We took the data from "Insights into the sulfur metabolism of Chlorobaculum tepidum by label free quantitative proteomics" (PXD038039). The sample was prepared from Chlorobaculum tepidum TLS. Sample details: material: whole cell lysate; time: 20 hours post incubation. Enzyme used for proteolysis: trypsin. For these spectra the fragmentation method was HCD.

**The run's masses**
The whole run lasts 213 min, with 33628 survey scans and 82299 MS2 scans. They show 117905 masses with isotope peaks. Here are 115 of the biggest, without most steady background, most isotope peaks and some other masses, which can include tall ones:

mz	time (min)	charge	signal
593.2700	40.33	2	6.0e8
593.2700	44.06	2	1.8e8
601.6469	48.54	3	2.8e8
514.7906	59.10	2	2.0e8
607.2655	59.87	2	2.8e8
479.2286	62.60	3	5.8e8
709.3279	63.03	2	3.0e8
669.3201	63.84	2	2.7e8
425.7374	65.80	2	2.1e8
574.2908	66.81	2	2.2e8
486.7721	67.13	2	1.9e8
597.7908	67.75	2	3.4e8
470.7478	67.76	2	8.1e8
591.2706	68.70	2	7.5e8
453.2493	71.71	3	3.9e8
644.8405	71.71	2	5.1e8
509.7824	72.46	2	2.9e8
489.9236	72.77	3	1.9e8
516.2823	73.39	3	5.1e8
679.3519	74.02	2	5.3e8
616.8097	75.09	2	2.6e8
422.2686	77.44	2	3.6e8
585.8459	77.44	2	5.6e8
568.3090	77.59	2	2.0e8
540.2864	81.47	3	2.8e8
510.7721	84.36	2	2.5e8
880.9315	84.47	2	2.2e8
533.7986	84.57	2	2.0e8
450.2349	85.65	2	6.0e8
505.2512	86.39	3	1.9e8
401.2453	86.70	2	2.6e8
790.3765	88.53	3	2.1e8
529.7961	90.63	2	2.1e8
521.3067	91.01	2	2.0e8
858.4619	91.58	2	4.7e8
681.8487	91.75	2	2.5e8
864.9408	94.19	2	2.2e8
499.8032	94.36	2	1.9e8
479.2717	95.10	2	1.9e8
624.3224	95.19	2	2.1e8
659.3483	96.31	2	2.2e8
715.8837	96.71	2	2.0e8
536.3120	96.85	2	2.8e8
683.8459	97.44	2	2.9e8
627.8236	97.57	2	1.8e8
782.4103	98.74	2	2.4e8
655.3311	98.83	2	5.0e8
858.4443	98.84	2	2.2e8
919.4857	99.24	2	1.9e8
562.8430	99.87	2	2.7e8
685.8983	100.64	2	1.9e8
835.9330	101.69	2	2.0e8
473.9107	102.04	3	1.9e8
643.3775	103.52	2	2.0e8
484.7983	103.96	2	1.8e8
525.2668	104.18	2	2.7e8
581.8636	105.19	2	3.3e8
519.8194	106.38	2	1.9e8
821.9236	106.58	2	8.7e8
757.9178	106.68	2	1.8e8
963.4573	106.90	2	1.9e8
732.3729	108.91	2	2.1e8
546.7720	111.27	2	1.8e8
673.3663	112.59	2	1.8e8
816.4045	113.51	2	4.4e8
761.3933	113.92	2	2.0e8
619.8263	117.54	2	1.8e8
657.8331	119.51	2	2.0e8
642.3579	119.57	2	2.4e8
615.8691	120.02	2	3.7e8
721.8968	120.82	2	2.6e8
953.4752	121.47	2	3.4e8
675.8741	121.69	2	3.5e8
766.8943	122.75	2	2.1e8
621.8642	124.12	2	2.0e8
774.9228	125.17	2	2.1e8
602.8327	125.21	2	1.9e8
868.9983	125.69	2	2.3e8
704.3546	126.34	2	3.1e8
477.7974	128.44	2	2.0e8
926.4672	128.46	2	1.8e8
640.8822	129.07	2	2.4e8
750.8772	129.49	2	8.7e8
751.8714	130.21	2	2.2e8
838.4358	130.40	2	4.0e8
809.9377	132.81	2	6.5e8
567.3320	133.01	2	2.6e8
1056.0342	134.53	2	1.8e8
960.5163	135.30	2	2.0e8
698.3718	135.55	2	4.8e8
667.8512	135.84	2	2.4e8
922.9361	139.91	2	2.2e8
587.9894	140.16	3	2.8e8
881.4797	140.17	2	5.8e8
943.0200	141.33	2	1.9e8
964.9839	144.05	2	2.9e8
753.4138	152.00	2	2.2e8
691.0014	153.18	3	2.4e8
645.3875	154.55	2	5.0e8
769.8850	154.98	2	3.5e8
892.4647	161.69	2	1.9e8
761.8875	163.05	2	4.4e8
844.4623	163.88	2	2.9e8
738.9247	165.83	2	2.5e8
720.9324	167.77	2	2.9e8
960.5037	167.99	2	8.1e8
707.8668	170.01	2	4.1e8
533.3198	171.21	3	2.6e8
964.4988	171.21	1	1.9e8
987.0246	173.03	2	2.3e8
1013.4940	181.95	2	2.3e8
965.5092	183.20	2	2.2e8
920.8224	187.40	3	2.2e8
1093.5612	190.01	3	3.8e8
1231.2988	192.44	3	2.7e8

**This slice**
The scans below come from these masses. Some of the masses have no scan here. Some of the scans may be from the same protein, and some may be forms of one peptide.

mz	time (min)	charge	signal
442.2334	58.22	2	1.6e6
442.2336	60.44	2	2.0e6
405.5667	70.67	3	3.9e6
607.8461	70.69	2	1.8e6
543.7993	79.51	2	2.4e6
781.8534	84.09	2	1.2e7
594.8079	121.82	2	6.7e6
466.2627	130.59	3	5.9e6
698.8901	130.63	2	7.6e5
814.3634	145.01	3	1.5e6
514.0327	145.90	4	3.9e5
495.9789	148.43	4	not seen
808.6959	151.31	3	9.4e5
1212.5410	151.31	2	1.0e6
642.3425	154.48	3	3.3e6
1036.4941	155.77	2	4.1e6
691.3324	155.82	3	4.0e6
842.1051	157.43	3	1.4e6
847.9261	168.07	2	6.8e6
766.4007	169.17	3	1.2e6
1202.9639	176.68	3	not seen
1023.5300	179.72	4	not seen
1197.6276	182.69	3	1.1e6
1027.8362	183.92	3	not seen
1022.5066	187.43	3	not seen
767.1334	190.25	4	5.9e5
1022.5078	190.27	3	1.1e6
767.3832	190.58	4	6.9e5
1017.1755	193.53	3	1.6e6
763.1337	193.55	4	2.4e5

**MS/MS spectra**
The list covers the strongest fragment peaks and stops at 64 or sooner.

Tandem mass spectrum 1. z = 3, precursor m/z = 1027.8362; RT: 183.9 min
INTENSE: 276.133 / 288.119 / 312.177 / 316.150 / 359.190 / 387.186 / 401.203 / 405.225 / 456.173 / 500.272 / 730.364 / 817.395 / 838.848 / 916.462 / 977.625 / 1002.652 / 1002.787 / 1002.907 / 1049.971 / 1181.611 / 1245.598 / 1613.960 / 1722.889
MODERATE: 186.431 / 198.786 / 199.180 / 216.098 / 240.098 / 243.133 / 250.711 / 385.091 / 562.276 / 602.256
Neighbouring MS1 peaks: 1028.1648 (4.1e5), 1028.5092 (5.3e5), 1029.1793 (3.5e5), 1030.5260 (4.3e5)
Best match: VTDALITNFQQPETTLM(+15.99)M(+15.99)VVSAFAEHR
Chance of being right: 0.90
Protein: S-adenosylmethionine:tRNA ribosyltransferase-isomerase (queA-2, Q8KCU4)
Assigned peaks: 288.119 internal-TDA; 312.177 y2; 316.150 b3; 359.190 a4; 387.186 b4; 401.203 internal-TDAL; 500.272 b5; 730.364 y6; 817.395 y7; 916.462 y8; 1245.598 y11-CH4SO

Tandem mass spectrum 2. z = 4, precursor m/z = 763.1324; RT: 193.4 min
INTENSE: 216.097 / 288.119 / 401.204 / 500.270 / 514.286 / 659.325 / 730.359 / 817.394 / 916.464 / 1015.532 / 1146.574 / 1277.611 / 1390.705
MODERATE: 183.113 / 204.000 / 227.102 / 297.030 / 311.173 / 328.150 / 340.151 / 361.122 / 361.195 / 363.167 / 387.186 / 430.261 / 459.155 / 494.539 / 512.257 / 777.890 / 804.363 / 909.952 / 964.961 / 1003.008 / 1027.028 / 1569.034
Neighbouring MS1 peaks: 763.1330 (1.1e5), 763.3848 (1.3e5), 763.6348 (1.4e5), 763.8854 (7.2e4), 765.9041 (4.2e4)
Relative to scan 1, the neutral mass is about 31.99 Da lighter. The peaks in common include that scan's b4, b5, y6, y7 and y8.
Best match: VTDALITNFQQPETTLMMVVSAFAEHR
Chance of being right: 0.90
Protein: S-adenosylmethionine:tRNA ribosyltransferase-isomerase (queA-2, Q8KCU4)
Assigned peaks: 183.113 b2-H2O; 216.097 internal-TN; 227.102 internal-PE; 288.119 internal-TDA; 328.150 internal-PET; 363.167 internal-TNF; 387.186 b4; 401.204 internal-TDAL; 500.270 b5; 512.257 y4; 659.325 y5; 730.359 y6; 817.394 y7; 909.952 y16++; 916.464 y8; 964.961 y17-H2O++; 1015.532 y9; 1146.574 y10; 1277.611 y11; 1390.705 y12

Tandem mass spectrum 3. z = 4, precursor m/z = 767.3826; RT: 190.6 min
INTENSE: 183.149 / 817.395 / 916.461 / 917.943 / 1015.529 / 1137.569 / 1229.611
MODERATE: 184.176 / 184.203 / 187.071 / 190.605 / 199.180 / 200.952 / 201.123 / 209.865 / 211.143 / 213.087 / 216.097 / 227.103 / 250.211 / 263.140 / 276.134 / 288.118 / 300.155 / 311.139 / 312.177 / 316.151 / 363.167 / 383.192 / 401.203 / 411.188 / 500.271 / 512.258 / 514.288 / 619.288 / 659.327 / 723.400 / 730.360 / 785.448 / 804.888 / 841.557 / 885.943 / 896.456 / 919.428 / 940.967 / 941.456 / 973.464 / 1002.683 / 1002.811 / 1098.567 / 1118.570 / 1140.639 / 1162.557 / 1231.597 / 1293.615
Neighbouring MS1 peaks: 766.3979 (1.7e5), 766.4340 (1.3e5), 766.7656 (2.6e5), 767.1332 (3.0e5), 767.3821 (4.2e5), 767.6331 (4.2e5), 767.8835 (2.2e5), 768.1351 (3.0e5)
Best match: VTDALITNFQQPETTLMM(+15.99)VVSAFAEHR selected as M+1
Chance of being right: 0.80
Competing matches: VTDALITNFQQPETTLM(+15.99)MVVSAFAEHR selected as M+1, 0.15
Positional isomers that this scan does not fully resolve.
Protein: S-adenosylmethionine:tRNA ribosyltransferase-isomerase (queA-2, Q8KCU4)
Assigned peaks under the best match: 201.123 b2; 288.118 internal-TDA; 300.155 internal-DAL; 312.177 y2; 316.151 b3; 363.167 internal-TNF; 401.203 internal-TDAL; 500.271 b5; 512.258 y4; 659.327 y5; 730.360 y6; 804.888 y14++; 817.395 y7; 885.943 y16-CH4SO++; 916.461 y8; 917.943 y16++; 973.464 y17-NH3++; 1015.529 y9; 1098.567 y10-CH4SO; 1162.557 y10; 1229.611 y11-CH4SO; 1293.615 y11

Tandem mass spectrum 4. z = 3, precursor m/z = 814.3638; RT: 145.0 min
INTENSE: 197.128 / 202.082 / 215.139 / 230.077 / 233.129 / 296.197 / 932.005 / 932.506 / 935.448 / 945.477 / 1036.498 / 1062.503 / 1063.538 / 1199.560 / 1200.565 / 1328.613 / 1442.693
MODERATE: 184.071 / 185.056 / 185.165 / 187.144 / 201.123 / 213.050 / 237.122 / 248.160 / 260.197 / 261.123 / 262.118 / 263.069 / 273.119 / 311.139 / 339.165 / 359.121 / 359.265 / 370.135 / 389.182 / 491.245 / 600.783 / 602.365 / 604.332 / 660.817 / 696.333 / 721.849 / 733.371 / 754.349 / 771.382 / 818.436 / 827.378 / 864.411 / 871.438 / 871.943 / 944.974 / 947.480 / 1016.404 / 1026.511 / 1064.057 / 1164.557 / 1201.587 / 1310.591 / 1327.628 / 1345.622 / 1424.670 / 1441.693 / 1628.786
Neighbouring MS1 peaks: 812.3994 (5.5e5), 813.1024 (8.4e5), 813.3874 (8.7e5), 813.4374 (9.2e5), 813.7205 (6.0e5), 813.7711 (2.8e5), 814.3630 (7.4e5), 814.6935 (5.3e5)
Best match: M(+15.99)DSEYFNIPYQTAMEINETK selected as M+1
Chance of being right: 0.99
Protein: S-adenosylmethionine:tRNA ribosyltransferase-isomerase (queA-2, Q8KCU4)
Assigned peaks: 237.122 y4-H2O++; 248.160 y2; 263.069 b2; 491.245 y4; 604.332 y5; 733.371 y6; 864.411 y7; 935.448 y8; 1016.404 b8; 1036.498 y9; 1164.557 y10; 1310.591 y11-NH3; 1327.628 y11; 1424.670 y12

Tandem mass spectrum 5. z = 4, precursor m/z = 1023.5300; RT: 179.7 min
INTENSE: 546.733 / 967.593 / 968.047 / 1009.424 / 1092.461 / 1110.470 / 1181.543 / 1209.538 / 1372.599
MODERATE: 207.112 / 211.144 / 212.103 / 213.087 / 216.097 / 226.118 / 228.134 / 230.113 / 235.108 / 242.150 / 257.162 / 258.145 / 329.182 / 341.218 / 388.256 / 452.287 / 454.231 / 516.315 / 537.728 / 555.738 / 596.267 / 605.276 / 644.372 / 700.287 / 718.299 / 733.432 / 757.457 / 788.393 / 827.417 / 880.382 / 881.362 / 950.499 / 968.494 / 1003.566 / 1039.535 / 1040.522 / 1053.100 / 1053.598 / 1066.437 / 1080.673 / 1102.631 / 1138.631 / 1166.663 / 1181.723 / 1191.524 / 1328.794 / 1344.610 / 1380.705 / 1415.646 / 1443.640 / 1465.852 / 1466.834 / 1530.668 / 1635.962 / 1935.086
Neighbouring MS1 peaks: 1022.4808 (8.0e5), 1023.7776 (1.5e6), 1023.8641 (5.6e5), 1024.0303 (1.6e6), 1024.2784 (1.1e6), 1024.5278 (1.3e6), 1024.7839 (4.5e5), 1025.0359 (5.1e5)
Best match: ETDRTDYQTVYASQTGAVVAPMAGLHFTIPLLQQLQK
Chance of being right: 0.99
Protein: S-adenosylmethionine:tRNA ribosyltransferase-isomerase (queA-2, Q8KCU4)
Assigned peaks: 207.112 internal-YA-CO; 211.144 internal-IP; 212.103 internal-QT-H2O; 213.087 b2-H2O; 216.097 internal-SQ; 228.134 internal-GAV; 230.113 internal-QT; 235.108 internal-YA; 242.150 internal-LQ; 257.162 y2-H2O; 258.145 y2-NH3; 329.182 internal-QTV; 341.218 internal-AVVA; 388.256 y3; 452.287 internal-PLLQ; 516.315 y4; 546.733 b9-H2O++; 555.738 b9++; 596.267 b10-H2O++; 605.276 b10++; 644.372 y5; 700.287 b6-H2O; 718.299 b6; 733.432 y12++; 757.457 y6; 881.362 b7; 967.593 y8; 968.047 y17++; 1003.566 y18++; 1009.424 b8; 1053.100 y19++; 1053.598 y19++ isotope; 1080.673 y9; 1092.461 b9-H2O; 1102.631 y20++; 1110.470 b9; 1166.663 y22++; 1181.543 a10; 1181.723 y10; 1191.524 b10-H2O; 1209.538 b10; 1328.794 y11; 1344.610 a11; 1372.599 b11; 1415.646 a12; 1443.640 b12; 1465.852 y12; 1530.668 b13; 1635.962 y14; 1935.086 y17

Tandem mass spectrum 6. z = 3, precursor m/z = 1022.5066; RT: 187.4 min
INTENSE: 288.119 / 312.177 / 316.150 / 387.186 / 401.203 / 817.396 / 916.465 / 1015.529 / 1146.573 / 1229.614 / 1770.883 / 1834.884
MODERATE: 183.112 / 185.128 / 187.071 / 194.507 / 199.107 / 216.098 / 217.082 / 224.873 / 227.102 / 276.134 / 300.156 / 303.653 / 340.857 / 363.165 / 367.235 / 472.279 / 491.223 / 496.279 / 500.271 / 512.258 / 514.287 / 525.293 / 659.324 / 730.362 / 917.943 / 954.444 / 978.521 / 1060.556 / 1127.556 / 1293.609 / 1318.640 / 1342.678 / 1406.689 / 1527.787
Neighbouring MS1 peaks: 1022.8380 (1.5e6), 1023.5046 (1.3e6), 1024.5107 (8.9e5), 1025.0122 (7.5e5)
Compared with scan 1, this peptide measures about 15.99 Da lighter. Shared peaks include that scan's b3, b4, b5, y2, y6, y7 and y8.
Best match: VTDALITNFQQPETTLM(+15.99)MVVSAFAEHR
Chance of being right: 0.95
Protein: S-adenosylmethionine:tRNA ribosyltransferase-isomerase (queA-2, Q8KCU4)
Assigned peaks: 183.112 b2-H2O; 185.128 internal-AL; 187.071 internal-DA; 199.107 internal-PE-CO; 216.098 internal-TN; 217.082 internal-TD; 227.102 internal-PE; 276.134 internal-FQ; 288.119 internal-TDA; 300.156 internal-DAL; 312.177 y2; 316.150 b3; 363.165 internal-TNF; 387.186 b4; 401.203 internal-TDAL; 472.279 a5; 491.223 internal-TNFQ; 500.271 b5; 512.258 y4; 659.324 y5; 730.362 y6; 817.396 y7; 916.465 y8; 917.943 y16++; 1015.529 y9; 1146.573 y10; 1229.614 y11-CH4SO; 1293.609 y11; 1406.689 y12; 1770.883 y16-CH4SO; 1834.884 y16

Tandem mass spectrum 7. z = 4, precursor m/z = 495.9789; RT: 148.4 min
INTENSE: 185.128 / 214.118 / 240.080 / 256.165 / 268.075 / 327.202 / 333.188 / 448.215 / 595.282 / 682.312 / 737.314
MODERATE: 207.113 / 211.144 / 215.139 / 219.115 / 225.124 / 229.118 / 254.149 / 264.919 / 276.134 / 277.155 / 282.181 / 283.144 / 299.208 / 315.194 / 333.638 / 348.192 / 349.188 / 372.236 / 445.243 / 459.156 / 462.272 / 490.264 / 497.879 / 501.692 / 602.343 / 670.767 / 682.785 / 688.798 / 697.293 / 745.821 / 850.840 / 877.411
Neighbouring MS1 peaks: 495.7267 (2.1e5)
Best match: unassigned

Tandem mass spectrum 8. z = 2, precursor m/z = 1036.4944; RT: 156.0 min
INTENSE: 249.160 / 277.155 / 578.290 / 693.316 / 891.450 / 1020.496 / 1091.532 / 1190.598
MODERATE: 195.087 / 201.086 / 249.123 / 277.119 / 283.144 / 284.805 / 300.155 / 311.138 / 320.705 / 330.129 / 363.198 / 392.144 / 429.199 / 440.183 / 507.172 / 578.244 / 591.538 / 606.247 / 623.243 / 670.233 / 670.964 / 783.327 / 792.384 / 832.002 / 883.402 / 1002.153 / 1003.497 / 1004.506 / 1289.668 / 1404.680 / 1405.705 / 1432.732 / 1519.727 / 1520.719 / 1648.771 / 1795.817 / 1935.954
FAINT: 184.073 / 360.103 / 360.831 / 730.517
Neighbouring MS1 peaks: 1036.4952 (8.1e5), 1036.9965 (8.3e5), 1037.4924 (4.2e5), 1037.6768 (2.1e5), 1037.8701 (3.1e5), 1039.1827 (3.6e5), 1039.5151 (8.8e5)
Best match: IYFEDDVVAEVVDNTTSR
Chance of being right: 0.99
Protein: S-adenosylmethionine:tRNA ribosyltransferase-isomerase (queA-2, Q8KCU4)
Assigned peaks: 201.086 internal-AE; 249.123 internal-FE-CO; 249.160 a2; 277.119 internal-FE; 277.155 b2; 283.144 internal-YF-CO; 300.155 internal-VAE; 311.138 internal-YF; 330.129 internal-DDV; 360.103 internal-EDD; 363.198 y3; 392.144 internal-FED; 429.199 internal-DDVV; 440.183 internal-YFE; 507.172 internal-FEDD; 578.290 y5; 693.316 y6; 792.384 y7; 891.450 y8; 1020.496 y9; 1091.532 y10; 1190.598 y11; 1289.668 y12; 1519.727 y14; 1520.719 y14 isotope; 1648.771 y15; 1795.817 y16

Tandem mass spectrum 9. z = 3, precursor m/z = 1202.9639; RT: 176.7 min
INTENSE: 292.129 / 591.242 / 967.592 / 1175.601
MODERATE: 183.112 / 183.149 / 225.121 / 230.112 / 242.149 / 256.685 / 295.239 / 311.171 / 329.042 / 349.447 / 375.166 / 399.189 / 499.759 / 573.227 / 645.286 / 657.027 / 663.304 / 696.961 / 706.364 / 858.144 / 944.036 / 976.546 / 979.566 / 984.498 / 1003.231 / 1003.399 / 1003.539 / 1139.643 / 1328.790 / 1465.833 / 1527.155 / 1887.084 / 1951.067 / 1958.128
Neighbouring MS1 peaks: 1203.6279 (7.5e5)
Best match: TDYQTVYASQTGAVVAPM(+15.99)AGLHFTIPLLQQLQK selected as M+1
Chance of being right: 0.60
Protein: S-adenosylmethionine:tRNA ribosyltransferase-isomerase (queA-2, Q8KCU4), if the peptide is right
Assigned peaks: 230.112 internal-TGA; 242.149 internal-AGL; 591.242 b5-H2O; 967.592 y8; 1328.790 y11; 1465.833 y12; 1887.084 y17-CH4SO; 1951.067 y17; 1958.128 y18-CH4SO

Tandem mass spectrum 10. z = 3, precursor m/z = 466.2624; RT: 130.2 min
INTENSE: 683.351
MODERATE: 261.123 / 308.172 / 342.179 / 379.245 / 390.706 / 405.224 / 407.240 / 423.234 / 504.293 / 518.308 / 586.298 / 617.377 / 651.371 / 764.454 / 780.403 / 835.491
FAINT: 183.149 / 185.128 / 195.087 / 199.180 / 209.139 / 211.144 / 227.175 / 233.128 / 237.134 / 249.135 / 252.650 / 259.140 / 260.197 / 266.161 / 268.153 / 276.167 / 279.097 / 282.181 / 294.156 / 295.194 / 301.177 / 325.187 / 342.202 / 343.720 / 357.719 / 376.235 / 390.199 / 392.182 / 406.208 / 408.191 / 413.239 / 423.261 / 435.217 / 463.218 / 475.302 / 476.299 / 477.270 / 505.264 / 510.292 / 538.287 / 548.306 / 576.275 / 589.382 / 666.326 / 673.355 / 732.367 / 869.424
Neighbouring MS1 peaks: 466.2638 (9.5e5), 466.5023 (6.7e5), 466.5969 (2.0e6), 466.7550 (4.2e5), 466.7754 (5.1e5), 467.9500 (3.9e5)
Best match: IGHVPLPPYFTR
Chance of being right: 0.99
Protein: S-adenosylmethionine:tRNA ribosyltransferase-isomerase (queA-2, Q8KCU4)
Assigned peaks: 183.149 internal-PL-CO; 195.087 internal-GH; 209.139 internal-HV-CO; 211.144 internal-PL; 233.128 internal-PY-CO; 237.134 internal-HV; 252.650 b5++; 259.140 y2-NH3; 261.123 internal-PY; 276.167 y2; 294.156 internal-GHV; 308.172 b3; 342.179 y5++; 357.719 b7++; 379.245 a4; 390.706 y6++; 405.224 y3-H2O; 406.208 y3-NH3; 407.240 b4; 408.191 internal-PYF; 423.234 y3; 476.299 a5; 504.293 b5; 586.298 y4; 589.382 a6; 617.377 b6; 666.326 y5-NH3; 683.351 y5; 780.403 y6

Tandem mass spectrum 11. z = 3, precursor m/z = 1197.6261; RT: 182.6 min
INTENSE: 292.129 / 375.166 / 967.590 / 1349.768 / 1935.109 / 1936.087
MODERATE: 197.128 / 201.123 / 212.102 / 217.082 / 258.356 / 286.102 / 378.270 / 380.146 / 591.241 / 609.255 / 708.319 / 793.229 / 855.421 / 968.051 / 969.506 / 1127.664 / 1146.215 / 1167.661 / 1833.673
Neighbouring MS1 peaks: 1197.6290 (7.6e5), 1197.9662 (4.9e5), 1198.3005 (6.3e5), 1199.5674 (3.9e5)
Best match: TDYQTVYASQTGAVVAPMAGLHFTIPLLQQLQK selected as M+1
Chance of being right: 0.50
Competing matches: TDYQTVYASQ(+0.98)TGAVVAPMAGLHFTIPLLQQLQK, 0.05
The extra dalton could be deamidation or an isotope peak.
Protein: S-adenosylmethionine:tRNA ribosyltransferase-isomerase (queA-2, Q8KCU4), if the peptide is right
Assigned peaks under the best match: 217.082 b2; 380.146 b3; 591.241 b5-H2O; 609.255 b5; 708.319 b6; 967.590 y8; 968.051 y17++; 1935.109 y17

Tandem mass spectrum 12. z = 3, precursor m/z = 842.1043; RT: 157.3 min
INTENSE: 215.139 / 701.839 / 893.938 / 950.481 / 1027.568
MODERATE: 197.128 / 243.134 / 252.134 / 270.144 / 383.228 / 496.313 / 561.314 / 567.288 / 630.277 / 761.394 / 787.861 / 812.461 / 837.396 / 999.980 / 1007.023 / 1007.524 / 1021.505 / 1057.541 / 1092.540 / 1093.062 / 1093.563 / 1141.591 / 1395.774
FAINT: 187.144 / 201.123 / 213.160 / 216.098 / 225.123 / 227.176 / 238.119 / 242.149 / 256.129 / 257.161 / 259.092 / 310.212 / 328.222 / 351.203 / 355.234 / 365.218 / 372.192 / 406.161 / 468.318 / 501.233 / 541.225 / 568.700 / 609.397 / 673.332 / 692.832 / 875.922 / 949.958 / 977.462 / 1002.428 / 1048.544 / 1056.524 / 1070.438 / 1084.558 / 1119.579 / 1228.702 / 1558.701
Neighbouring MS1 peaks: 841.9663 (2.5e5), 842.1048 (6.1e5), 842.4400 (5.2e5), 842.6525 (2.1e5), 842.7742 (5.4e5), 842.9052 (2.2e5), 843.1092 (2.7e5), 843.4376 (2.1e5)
Best match: EIPATLLLVGDGPDRSEAETWVR
Chance of being right: 0.99
Protein: Glycosyl transferase (CT0548, Q8KEY4)
Assigned peaks: 213.160 internal-LV; 215.139 a2; 225.123 b2-H2O; 227.176 internal-LL; 243.134 b2; 252.134 internal-PAT-H2O; 257.161 y2-NH3; 270.144 internal-PAT; 310.212 internal-TLL-H2O; 328.222 internal-TLL; 372.192 y6-H2O++; 383.228 internal-IPAT; 496.313 internal-PATLL; 561.314 y4; 567.288 y9++; 609.397 internal-PATLLL; 673.332 y11++; 692.832 y12-H2O++; 701.839 y12++; 761.394 y6; 787.861 y14++; 837.396 y15++; 893.938 y16++; 950.481 y17++; 977.462 y8; 1007.023 y18++; 1007.524 y18++ isotope; 1048.544 y19-H2O++; 1057.541 y19++; 1084.558 y20-NH3++; 1093.062 y20++; 1093.563 y20++ isotope; 1141.591 y21++

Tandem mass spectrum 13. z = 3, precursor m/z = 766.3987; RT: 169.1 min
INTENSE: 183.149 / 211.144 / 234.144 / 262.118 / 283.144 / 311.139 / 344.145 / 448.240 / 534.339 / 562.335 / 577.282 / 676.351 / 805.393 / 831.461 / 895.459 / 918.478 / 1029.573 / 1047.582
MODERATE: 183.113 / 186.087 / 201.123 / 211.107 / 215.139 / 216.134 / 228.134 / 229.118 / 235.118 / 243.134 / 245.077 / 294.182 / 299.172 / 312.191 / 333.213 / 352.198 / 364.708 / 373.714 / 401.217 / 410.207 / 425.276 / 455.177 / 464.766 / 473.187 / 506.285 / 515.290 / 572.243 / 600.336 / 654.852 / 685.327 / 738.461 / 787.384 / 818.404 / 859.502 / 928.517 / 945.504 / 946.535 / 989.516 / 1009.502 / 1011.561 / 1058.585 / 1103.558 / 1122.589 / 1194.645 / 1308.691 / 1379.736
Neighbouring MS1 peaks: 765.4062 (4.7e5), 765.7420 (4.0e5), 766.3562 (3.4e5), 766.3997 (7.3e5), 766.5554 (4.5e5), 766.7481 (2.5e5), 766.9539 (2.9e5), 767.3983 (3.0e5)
Best match: PLTLHPSLSTFNAIEVEDVSK
Chance of being right: 0.90
Protein: S-adenosylmethionine:tRNA ribosyltransferase-isomerase (queA-2, Q8KCU4)
Assigned peaks: 183.113 internal-SL-H2O; 183.149 a2; 186.087 internal-NA; 201.123 internal-SL; 211.107 internal-EV-H2O; 211.144 b2; 215.139 internal-LT; 216.134 y2-H2O; 229.118 internal-EV; 234.144 y2; 235.118 internal-HP; 243.134 internal-IE; 245.077 internal-ED; 262.118 internal-FN; 294.182 b3-H2O; 299.172 internal-NAI; 312.191 b3; 333.213 y3; 344.145 internal-VED; 352.198 internal-TLH; 364.708 b7-H2O++; 373.714 b7++; 425.276 b4; 448.240 y4; 464.766 b9-H2O++; 473.187 internal-EVED; 515.290 b10-H2O++; 534.339 a5; 562.335 b5; 577.282 y5; 654.852 b12++; 676.351 y6; 787.384 y7-H2O; 805.393 y7; 859.502 b8; 918.478 y8; 928.517 b9-H2O; 946.535 b9; 989.516 y9; 1029.573 b10-H2O; 1047.582 b10; 1103.558 y10; 1194.645 b11; 1308.691 b12; 1379.736 b13

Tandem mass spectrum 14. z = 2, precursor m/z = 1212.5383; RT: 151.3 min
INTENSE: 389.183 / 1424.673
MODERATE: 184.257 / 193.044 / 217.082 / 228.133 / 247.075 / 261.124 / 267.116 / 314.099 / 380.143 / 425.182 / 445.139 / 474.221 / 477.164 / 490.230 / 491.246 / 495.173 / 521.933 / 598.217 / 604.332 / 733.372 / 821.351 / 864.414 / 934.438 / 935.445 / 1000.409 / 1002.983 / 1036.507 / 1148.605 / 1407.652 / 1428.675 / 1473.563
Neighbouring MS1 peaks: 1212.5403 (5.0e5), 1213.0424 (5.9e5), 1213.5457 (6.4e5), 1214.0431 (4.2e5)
Best match: MDSEYFNIPYQTAMEINETK
Chance of being right: 0.90
Protein: S-adenosylmethionine:tRNA ribosyltransferase-isomerase (queA-2, Q8KCU4)
Assigned peaks: 217.082 internal-SE; 228.133 internal-NI; 247.075 b2; 261.124 internal-PY; 380.143 internal-SEY; 389.183 internal-PYQ; 425.182 internal-YFN; 445.139 b4-H2O; 474.221 y4-NH3; 490.230 internal-PYQT; 491.246 y4; 495.173 internal-DSEY; 604.332 y5; 733.372 y6; 864.414 y7; 935.445 y8; 1000.409 b8; 1036.507 y9; 1407.652 y12-NH3; 1424.673 y12

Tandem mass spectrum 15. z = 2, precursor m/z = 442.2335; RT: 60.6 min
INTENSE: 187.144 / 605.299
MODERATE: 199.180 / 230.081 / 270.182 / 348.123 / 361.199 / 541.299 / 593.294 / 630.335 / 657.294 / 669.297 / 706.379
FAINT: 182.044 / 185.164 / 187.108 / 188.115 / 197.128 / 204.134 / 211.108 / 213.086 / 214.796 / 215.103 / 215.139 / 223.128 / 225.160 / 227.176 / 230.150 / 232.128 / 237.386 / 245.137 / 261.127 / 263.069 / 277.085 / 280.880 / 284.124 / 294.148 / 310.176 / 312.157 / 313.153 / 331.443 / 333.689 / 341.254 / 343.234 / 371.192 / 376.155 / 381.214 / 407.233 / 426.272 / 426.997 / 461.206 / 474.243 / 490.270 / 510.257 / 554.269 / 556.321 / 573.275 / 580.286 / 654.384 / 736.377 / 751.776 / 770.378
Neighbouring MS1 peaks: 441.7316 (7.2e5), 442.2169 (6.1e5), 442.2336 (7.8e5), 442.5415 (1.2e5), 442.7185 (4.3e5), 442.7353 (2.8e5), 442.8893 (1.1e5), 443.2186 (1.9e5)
Best match: LLM(+15.99)EAYK
Chance of being right: 0.90
Protein: S-adenosylmethionine:tRNA ribosyltransferase-isomerase (queA-2, Q8KCU4)
Assigned peaks: 199.180 a2; 227.176 b2; 310.176 y2; 381.214 y3; 510.257 y4; 593.294 y5-CH4SO; 657.294 y5; 706.379 y6-CH4SO; 770.378 y6

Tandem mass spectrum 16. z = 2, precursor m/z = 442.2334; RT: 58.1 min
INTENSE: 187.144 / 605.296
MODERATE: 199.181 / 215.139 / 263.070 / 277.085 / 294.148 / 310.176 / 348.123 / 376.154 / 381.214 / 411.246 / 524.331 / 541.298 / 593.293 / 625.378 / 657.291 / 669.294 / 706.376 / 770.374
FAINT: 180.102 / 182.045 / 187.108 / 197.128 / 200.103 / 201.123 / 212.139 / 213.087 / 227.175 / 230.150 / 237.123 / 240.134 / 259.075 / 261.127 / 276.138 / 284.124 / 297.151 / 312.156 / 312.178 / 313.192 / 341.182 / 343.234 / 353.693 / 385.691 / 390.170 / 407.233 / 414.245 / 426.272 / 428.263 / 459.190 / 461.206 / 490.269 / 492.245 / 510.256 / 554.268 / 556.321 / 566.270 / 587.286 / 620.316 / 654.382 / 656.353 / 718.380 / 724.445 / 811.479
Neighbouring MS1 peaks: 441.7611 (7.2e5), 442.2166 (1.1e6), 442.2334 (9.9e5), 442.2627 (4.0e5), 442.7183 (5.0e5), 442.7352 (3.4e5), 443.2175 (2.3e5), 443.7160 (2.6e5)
Same precursor as scan 15, but 2 min earlier. The peaks in common include that scan's b2, y2, y3, y4, y5 and y6.
Best match: LLM(+15.99)EAYK
Chance of being right: 0.99
Protein: S-adenosylmethionine:tRNA ribosyltransferase-isomerase (queA-2, Q8KCU4)
Assigned peaks: 199.181 a2; 227.175 b2; 310.176 y2; 353.693 y6-CH4SO++; 381.214 y3; 385.691 y6++; 492.245 y4-H2O; 510.256 y4; 593.293 y5-CH4SO; 657.291 y5; 706.376 y6-CH4SO; 770.374 y6

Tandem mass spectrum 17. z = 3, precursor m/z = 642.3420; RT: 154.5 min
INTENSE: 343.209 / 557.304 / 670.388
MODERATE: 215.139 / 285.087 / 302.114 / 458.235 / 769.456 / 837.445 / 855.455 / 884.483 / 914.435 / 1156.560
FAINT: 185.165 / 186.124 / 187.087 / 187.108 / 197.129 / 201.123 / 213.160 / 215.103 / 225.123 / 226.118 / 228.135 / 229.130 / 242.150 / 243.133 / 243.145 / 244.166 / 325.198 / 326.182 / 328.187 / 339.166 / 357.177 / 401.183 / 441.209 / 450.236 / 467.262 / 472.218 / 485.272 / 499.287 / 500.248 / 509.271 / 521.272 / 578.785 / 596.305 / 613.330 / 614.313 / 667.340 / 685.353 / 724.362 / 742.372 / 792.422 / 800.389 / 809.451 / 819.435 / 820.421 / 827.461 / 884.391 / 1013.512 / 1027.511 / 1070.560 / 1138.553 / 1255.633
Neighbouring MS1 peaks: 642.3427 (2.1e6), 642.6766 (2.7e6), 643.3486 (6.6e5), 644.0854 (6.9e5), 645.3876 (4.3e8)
Best match: ELNKEAGLWDVLVDPAR
Chance of being right: 0.99
Protein: S-adenosylmethionine:tRNA ribosyltransferase-isomerase (queA-2, Q8KCU4)
Assigned peaks: 185.165 internal-VL-CO; 187.108 internal-DV-CO; 213.160 internal-VL; 215.103 internal-DV; 215.139 a2; 225.123 b2-H2O; 228.135 internal-LN; 229.130 y2-NH3; 242.150 internal-AGL; 243.133 b2; 243.145 internal-NK; 302.114 internal-WD; 325.198 y3-H2O; 326.182 y3-NH3; 328.187 internal-DVL; 339.166 b3-H2O; 343.209 y3; 357.177 b3; 401.183 internal-WDV; 441.209 y4-NH3; 458.235 y4; 467.262 b4-H2O; 472.218 internal-GLWD; 485.272 b4; 521.272 b9++; 557.304 y5; 578.785 b10++; 596.305 b5-H2O; 614.313 b5; 667.340 b6-H2O; 670.388 y6; 685.353 b6; 724.362 b7-H2O; 742.372 b7; 769.456 y7; 827.461 a8; 837.445 b8-H2O; 855.455 b8; 884.483 y8; 1070.560 y9; 1138.553 b10-H2O; 1156.560 b10; 1255.633 b11

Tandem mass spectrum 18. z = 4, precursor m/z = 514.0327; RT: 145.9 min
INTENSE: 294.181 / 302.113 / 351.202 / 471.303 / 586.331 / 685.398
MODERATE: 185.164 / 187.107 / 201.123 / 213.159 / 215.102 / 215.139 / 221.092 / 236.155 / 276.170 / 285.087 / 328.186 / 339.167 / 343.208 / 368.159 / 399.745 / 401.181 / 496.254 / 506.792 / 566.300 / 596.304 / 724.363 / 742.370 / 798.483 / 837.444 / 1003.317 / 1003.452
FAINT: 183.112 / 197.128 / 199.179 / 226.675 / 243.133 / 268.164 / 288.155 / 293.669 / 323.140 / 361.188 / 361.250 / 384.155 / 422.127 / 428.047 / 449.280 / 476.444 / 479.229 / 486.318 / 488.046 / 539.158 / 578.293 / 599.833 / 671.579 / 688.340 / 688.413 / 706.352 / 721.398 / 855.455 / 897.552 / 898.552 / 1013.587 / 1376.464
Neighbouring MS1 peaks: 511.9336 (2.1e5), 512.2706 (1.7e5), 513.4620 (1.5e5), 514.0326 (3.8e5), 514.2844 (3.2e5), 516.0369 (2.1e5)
Against scan 17, this peptide measures about 128.10 Da heavier. The peaks in common include scan 17's b2, b7 and b8. Moved by the same mass: that scan's y3 to 471.303 (y4 here), y4 to 586.331 (y5 here), y5 to 685.398 (y6 here), y6 to 798.483 (y7 here), y7 to 897.552 (y8 here).
Best match: ELNKEAGLWDVLVDPARK
Chance of being right: 0.99
Protein: S-adenosylmethionine:tRNA ribosyltransferase-isomerase (queA-2, Q8KCU4)
Assigned peaks: 185.164 internal-VL-CO; 187.107 internal-DV-CO; 213.159 internal-VL; 215.102 internal-DV; 215.139 a2; 236.155 y4++; 243.133 b2; 293.669 y5++; 302.113 internal-WD; 328.186 internal-DVL; 339.167 b3-H2O; 399.745 y7++; 401.181 internal-WDV; 449.280 y8++; 471.303 y4; 506.792 y9++; 586.331 y5; 596.304 b5-H2O; 599.833 y10++; 685.398 y6; 724.363 b7-H2O; 742.370 b7; 798.483 y7; 837.444 b8-H2O; 855.455 b8; 897.552 y8; 898.552 y8 isotope

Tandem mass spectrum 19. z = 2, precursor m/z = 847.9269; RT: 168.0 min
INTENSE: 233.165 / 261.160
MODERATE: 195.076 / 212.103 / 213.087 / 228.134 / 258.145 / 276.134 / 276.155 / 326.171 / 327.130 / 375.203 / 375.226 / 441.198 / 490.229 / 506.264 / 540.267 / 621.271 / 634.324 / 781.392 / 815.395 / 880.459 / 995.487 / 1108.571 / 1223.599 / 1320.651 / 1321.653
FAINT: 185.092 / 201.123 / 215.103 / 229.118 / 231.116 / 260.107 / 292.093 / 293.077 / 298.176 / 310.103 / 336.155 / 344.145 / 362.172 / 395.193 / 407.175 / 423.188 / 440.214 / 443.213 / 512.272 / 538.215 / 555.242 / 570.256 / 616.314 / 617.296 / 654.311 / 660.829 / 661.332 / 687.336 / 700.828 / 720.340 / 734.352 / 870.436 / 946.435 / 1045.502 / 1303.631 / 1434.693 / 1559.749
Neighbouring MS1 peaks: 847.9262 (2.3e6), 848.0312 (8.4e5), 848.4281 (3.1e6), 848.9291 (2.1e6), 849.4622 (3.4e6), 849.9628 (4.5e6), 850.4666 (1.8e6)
Best match: FLNPDIDVFQMVEK
Chance of being right: 0.99
Protein: S-adenosylmethionine:tRNA ribosyltransferase-isomerase (queA-2, Q8KCU4)
Assigned peaks: 185.092 internal-PD-CO; 201.123 internal-DI-CO; 212.103 internal-NP; 213.087 internal-PD; 215.103 internal-DV; 228.134 internal-LN; 229.118 internal-DI; 231.116 internal-MV; 233.165 a2; 258.145 y2-H2O; 260.107 internal-QM; 261.160 b2; 276.134 internal-FQ; 276.155 y2; 326.171 internal-PDI; 327.130 internal-NPD; 344.145 internal-DID; 362.172 internal-DVF; 375.203 b3; 375.226 y3; 407.175 internal-FQM; 440.214 internal-LNPD; 441.198 internal-PDID; 443.213 internal-DIDV; 490.229 internal-DVFQ; 506.264 y4; 540.267 internal-PDIDV; 570.256 b5-NH3; 616.314 y5-H2O; 617.296 y5-NH3; 634.324 y5; 660.829 y11++; 687.336 internal-PDIDVF; 781.392 y6; 815.395 b7; 880.459 y7; 995.487 y8; 1108.571 y9; 1223.599 y10; 1303.631 y11-NH3; 1434.693 y12

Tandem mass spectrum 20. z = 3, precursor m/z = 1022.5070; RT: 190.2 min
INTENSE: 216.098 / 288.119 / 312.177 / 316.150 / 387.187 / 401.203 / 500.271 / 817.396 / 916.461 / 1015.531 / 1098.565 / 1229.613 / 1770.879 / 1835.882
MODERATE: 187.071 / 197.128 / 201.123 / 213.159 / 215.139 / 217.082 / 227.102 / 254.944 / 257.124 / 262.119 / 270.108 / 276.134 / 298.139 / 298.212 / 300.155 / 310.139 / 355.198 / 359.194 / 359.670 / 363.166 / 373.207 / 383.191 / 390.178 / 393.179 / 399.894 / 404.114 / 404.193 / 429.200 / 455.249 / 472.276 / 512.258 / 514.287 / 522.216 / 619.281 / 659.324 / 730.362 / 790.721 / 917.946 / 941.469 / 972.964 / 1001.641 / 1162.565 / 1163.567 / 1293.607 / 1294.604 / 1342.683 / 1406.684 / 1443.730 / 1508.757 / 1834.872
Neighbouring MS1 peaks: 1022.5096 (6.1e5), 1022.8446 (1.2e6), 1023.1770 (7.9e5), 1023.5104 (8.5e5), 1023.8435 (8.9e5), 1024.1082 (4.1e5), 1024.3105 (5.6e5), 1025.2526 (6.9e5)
The same precursor as scan 6, but 3 min later. A modification may sit on another residue here, which would move the fragments between the two sites. Recurring here: scan 6's y6, y7, y8, y9, y11, y12, y16 and y16++.
Best match: VTDALITNFQQPETTLMM(+15.99)VVSAFAEHR
Chance of being right: 0.95
Protein: S-adenosylmethionine:tRNA ribosyltransferase-isomerase (queA-2, Q8KCU4)
Assigned peaks: 201.123 b2; 270.108 internal-TDA-H2O; 288.119 internal-TDA; 298.139 b3-H2O; 298.212 internal-ALI; 300.155 internal-DAL; 312.177 y2; 316.150 b3; 359.194 a4; 363.166 internal-TNF; 387.187 b4; 390.178 internal-NFQ; 401.203 internal-TDAL; 404.193 internal-FQQ; 429.200 internal-PETT; 472.276 a5; 500.271 b5; 512.258 y4; 659.324 y5; 730.362 y6; 817.396 y7; 916.461 y8; 917.946 y16++; 972.964 y17-H2O++; 1015.531 y9; 1098.565 y10-CH4SO; 1162.565 y10; 1163.567 y10 isotope; 1229.613 y11-CH4SO; 1293.607 y11; 1294.604 y11 isotope; 1342.683 y12-CH4SO; 1406.684 y12; 1443.730 y13-CH4SO; 1770.879 y16-CH4SO; 1834.872 y16; 1835.882 y16 isotope

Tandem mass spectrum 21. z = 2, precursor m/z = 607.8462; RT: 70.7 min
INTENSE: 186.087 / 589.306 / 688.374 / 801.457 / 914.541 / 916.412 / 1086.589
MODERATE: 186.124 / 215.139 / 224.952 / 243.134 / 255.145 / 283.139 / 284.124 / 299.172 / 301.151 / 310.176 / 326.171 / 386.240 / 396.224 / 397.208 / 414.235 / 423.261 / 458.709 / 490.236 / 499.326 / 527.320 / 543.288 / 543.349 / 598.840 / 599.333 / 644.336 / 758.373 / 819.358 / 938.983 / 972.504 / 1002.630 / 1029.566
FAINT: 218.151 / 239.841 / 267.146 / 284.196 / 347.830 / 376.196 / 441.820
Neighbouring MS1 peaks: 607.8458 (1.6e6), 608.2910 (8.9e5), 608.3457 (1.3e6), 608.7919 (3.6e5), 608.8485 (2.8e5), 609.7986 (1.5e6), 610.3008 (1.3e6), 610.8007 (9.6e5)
Best match: KGDLLVVNNSR
Chance of being right: 0.99
Protein: S-adenosylmethionine:tRNA ribosyltransferase-isomerase (queA-2, Q8KCU4)
Assigned peaks: 186.124 b2; 283.139 b3-H2O; 284.124 b3-NH3; 301.151 b3; 376.196 y3; 386.240 a4; 396.224 b4-H2O; 397.208 b4-NH3; 414.235 b4; 490.236 y4; 499.326 a5; 527.320 b5; 589.306 y5; 598.840 prec-H2O++; 599.333 prec-NH3++; 688.374 y6; 801.457 y7; 914.541 y8; 1029.566 y9; 1086.589 y10

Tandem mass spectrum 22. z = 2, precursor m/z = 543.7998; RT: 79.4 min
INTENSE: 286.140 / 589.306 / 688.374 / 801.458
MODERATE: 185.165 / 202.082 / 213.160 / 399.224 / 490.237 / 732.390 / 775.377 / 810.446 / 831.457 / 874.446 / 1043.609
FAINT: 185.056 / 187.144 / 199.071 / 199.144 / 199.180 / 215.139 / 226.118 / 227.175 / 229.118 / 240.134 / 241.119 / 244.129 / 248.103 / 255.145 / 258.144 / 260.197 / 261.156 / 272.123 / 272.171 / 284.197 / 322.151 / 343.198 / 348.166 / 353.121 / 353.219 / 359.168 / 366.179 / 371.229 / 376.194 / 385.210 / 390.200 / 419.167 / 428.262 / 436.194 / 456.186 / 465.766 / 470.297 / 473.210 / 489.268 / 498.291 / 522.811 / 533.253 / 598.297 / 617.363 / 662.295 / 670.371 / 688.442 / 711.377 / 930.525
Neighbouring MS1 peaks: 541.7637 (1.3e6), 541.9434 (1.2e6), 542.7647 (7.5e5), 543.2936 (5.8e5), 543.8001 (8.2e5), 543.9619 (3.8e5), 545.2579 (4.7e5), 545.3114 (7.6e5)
Compared with scan 21, the neutral mass is about 128.09 Da lighter. Recurring here: scan 21's y3, y4, y5, y6 and y7. Shifted by that mass: that scan's b4 to 286.140 (b3 here), b5 to 399.224 (b4 here).
Best match: GDLLVVNNSR
Chance of being right: 0.99
Protein: S-adenosylmethionine:tRNA ribosyltransferase-isomerase (queA-2, Q8KCU4)
Assigned peaks: 185.165 internal-LV-CO; 199.144 internal-VV; 199.180 internal-LL-CO; 202.082 internal-NS; 213.160 internal-LV; 227.175 internal-LL; 229.118 internal-DL; 258.144 a3; 286.140 b3; 359.168 y3-NH3; 371.229 a4; 376.194 y3; 399.224 b4; 470.297 a5; 473.210 y4-NH3; 490.237 y4; 498.291 b5; 589.306 y5; 688.374 y6; 801.458 y7

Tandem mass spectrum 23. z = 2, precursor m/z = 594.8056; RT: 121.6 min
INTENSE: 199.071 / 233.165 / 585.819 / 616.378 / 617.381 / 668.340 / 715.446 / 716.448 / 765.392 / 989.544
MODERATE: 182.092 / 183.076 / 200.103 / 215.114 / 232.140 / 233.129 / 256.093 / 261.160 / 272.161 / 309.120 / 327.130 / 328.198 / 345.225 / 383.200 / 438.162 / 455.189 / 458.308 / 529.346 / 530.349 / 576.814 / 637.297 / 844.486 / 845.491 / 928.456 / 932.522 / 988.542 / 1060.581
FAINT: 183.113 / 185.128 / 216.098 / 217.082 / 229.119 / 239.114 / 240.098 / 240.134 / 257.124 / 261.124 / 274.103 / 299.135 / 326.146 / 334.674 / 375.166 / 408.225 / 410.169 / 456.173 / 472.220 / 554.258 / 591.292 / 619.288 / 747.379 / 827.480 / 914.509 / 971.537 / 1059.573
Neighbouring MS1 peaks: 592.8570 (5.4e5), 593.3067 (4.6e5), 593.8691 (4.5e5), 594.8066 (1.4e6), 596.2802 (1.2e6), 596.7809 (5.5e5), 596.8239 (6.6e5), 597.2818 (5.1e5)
Best match: FIYPPYNFK
Chance of being right: 0.98
Protein: S-adenosylmethionine:tRNA ribosyltransferase-isomerase (queA-2, Q8KCU4)
Assigned peaks: 233.165 a2; 261.160 b2; 334.674 y5++; 375.166 internal-PYN; 383.200 y6++; 408.225 y3; 472.220 internal-PPYN; 554.258 y4-NH3; 619.288 internal-PPYNF; 668.340 y5; 765.392 y6; 928.456 y7

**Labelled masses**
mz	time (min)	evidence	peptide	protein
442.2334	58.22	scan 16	LLM(+15.99)EAYK	queA-2
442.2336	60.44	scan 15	LLM(+15.99)EAYK	queA-2
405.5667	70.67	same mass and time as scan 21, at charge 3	KGDLLVVNNSR	queA-2
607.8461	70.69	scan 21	KGDLLVVNNSR	queA-2
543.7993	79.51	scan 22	GDLLVVNNSR	queA-2
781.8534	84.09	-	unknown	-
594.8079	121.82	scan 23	FIYPPYNFK	queA-2
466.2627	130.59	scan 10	IGHVPLPPYFTR	queA-2
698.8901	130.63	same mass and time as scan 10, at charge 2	IGHVPLPPYFTR	queA-2
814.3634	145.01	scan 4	M(+15.99)DSEYFNIPYQTAMEINETK selected as M+1	queA-2
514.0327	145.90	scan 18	ELNKEAGLWDVLVDPARK	queA-2
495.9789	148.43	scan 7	unknown	-
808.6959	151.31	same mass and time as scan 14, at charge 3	MDSEYFNIPYQTAMEINETK	queA-2
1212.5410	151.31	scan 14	MDSEYFNIPYQTAMEINETK	queA-2
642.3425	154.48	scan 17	ELNKEAGLWDVLVDPAR	queA-2
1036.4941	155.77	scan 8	IYFEDDVVAEVVDNTTSR	queA-2
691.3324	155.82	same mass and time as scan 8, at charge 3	IYFEDDVVAEVVDNTTSR	queA-2
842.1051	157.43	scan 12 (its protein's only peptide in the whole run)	EIPATLLLVGDGPDRSEAETWVR	Glycosyl transferase (Q8KEY4) (rests on one peptide)
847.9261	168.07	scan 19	FLNPDIDVFQMVEK	queA-2
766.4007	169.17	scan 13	PLTLHPSLSTFNAIEVEDVSK	queA-2
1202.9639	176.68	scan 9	TDYQTVYASQTGAVVAPM(+15.99)AGLHFTIPLLQQLQK selected as M+1 (uncertain)	queA-2, if the peptide is right
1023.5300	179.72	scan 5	ETDRTDYQTVYASQTGAVVAPMAGLHFTIPLLQQLQK	queA-2
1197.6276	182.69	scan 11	TDYQTVYASQTGAVVAPMAGLHFTIPLLQQLQK selected as M+1 (uncertain)	queA-2, if the peptide is right
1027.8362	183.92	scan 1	VTDALITNFQQPETTLM(+15.99)M(+15.99)VVSAFAEHR	queA-2
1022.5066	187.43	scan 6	VTDALITNFQQPETTLM(+15.99)MVVSAFAEHR	queA-2
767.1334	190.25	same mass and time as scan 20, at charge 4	VTDALITNFQQPETTLMM(+15.99)VVSAFAEHR	queA-2
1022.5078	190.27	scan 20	VTDALITNFQQPETTLMM(+15.99)VVSAFAEHR	queA-2
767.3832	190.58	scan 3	VTDALITNFQQPETTLMM(+15.99)VVSAFAEHR selected as M+1 (site uncertain)	queA-2
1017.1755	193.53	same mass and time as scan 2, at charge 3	VTDALITNFQQPETTLMMVVSAFAEHR	queA-2
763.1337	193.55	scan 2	VTDALITNFQQPETTLMMVVSAFAEHR	queA-2

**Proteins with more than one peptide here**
- Scans 1, 2, 3, 4, 5, 6, 8, 10, 13, 14, 15, 16, 17, 18, 19, 20, 21, 22 and 23: 13 peptides of S-adenosylmethionine:tRNA ribosyltransferase-isomerase (queA-2, Q8KCU4). These scans cover residues 52-62, 86-103, 110-127, 133-158, 162-198, 205-225, 228-247 and 285-327 of its 346 residues. Scans 9 and 11 may belong here too.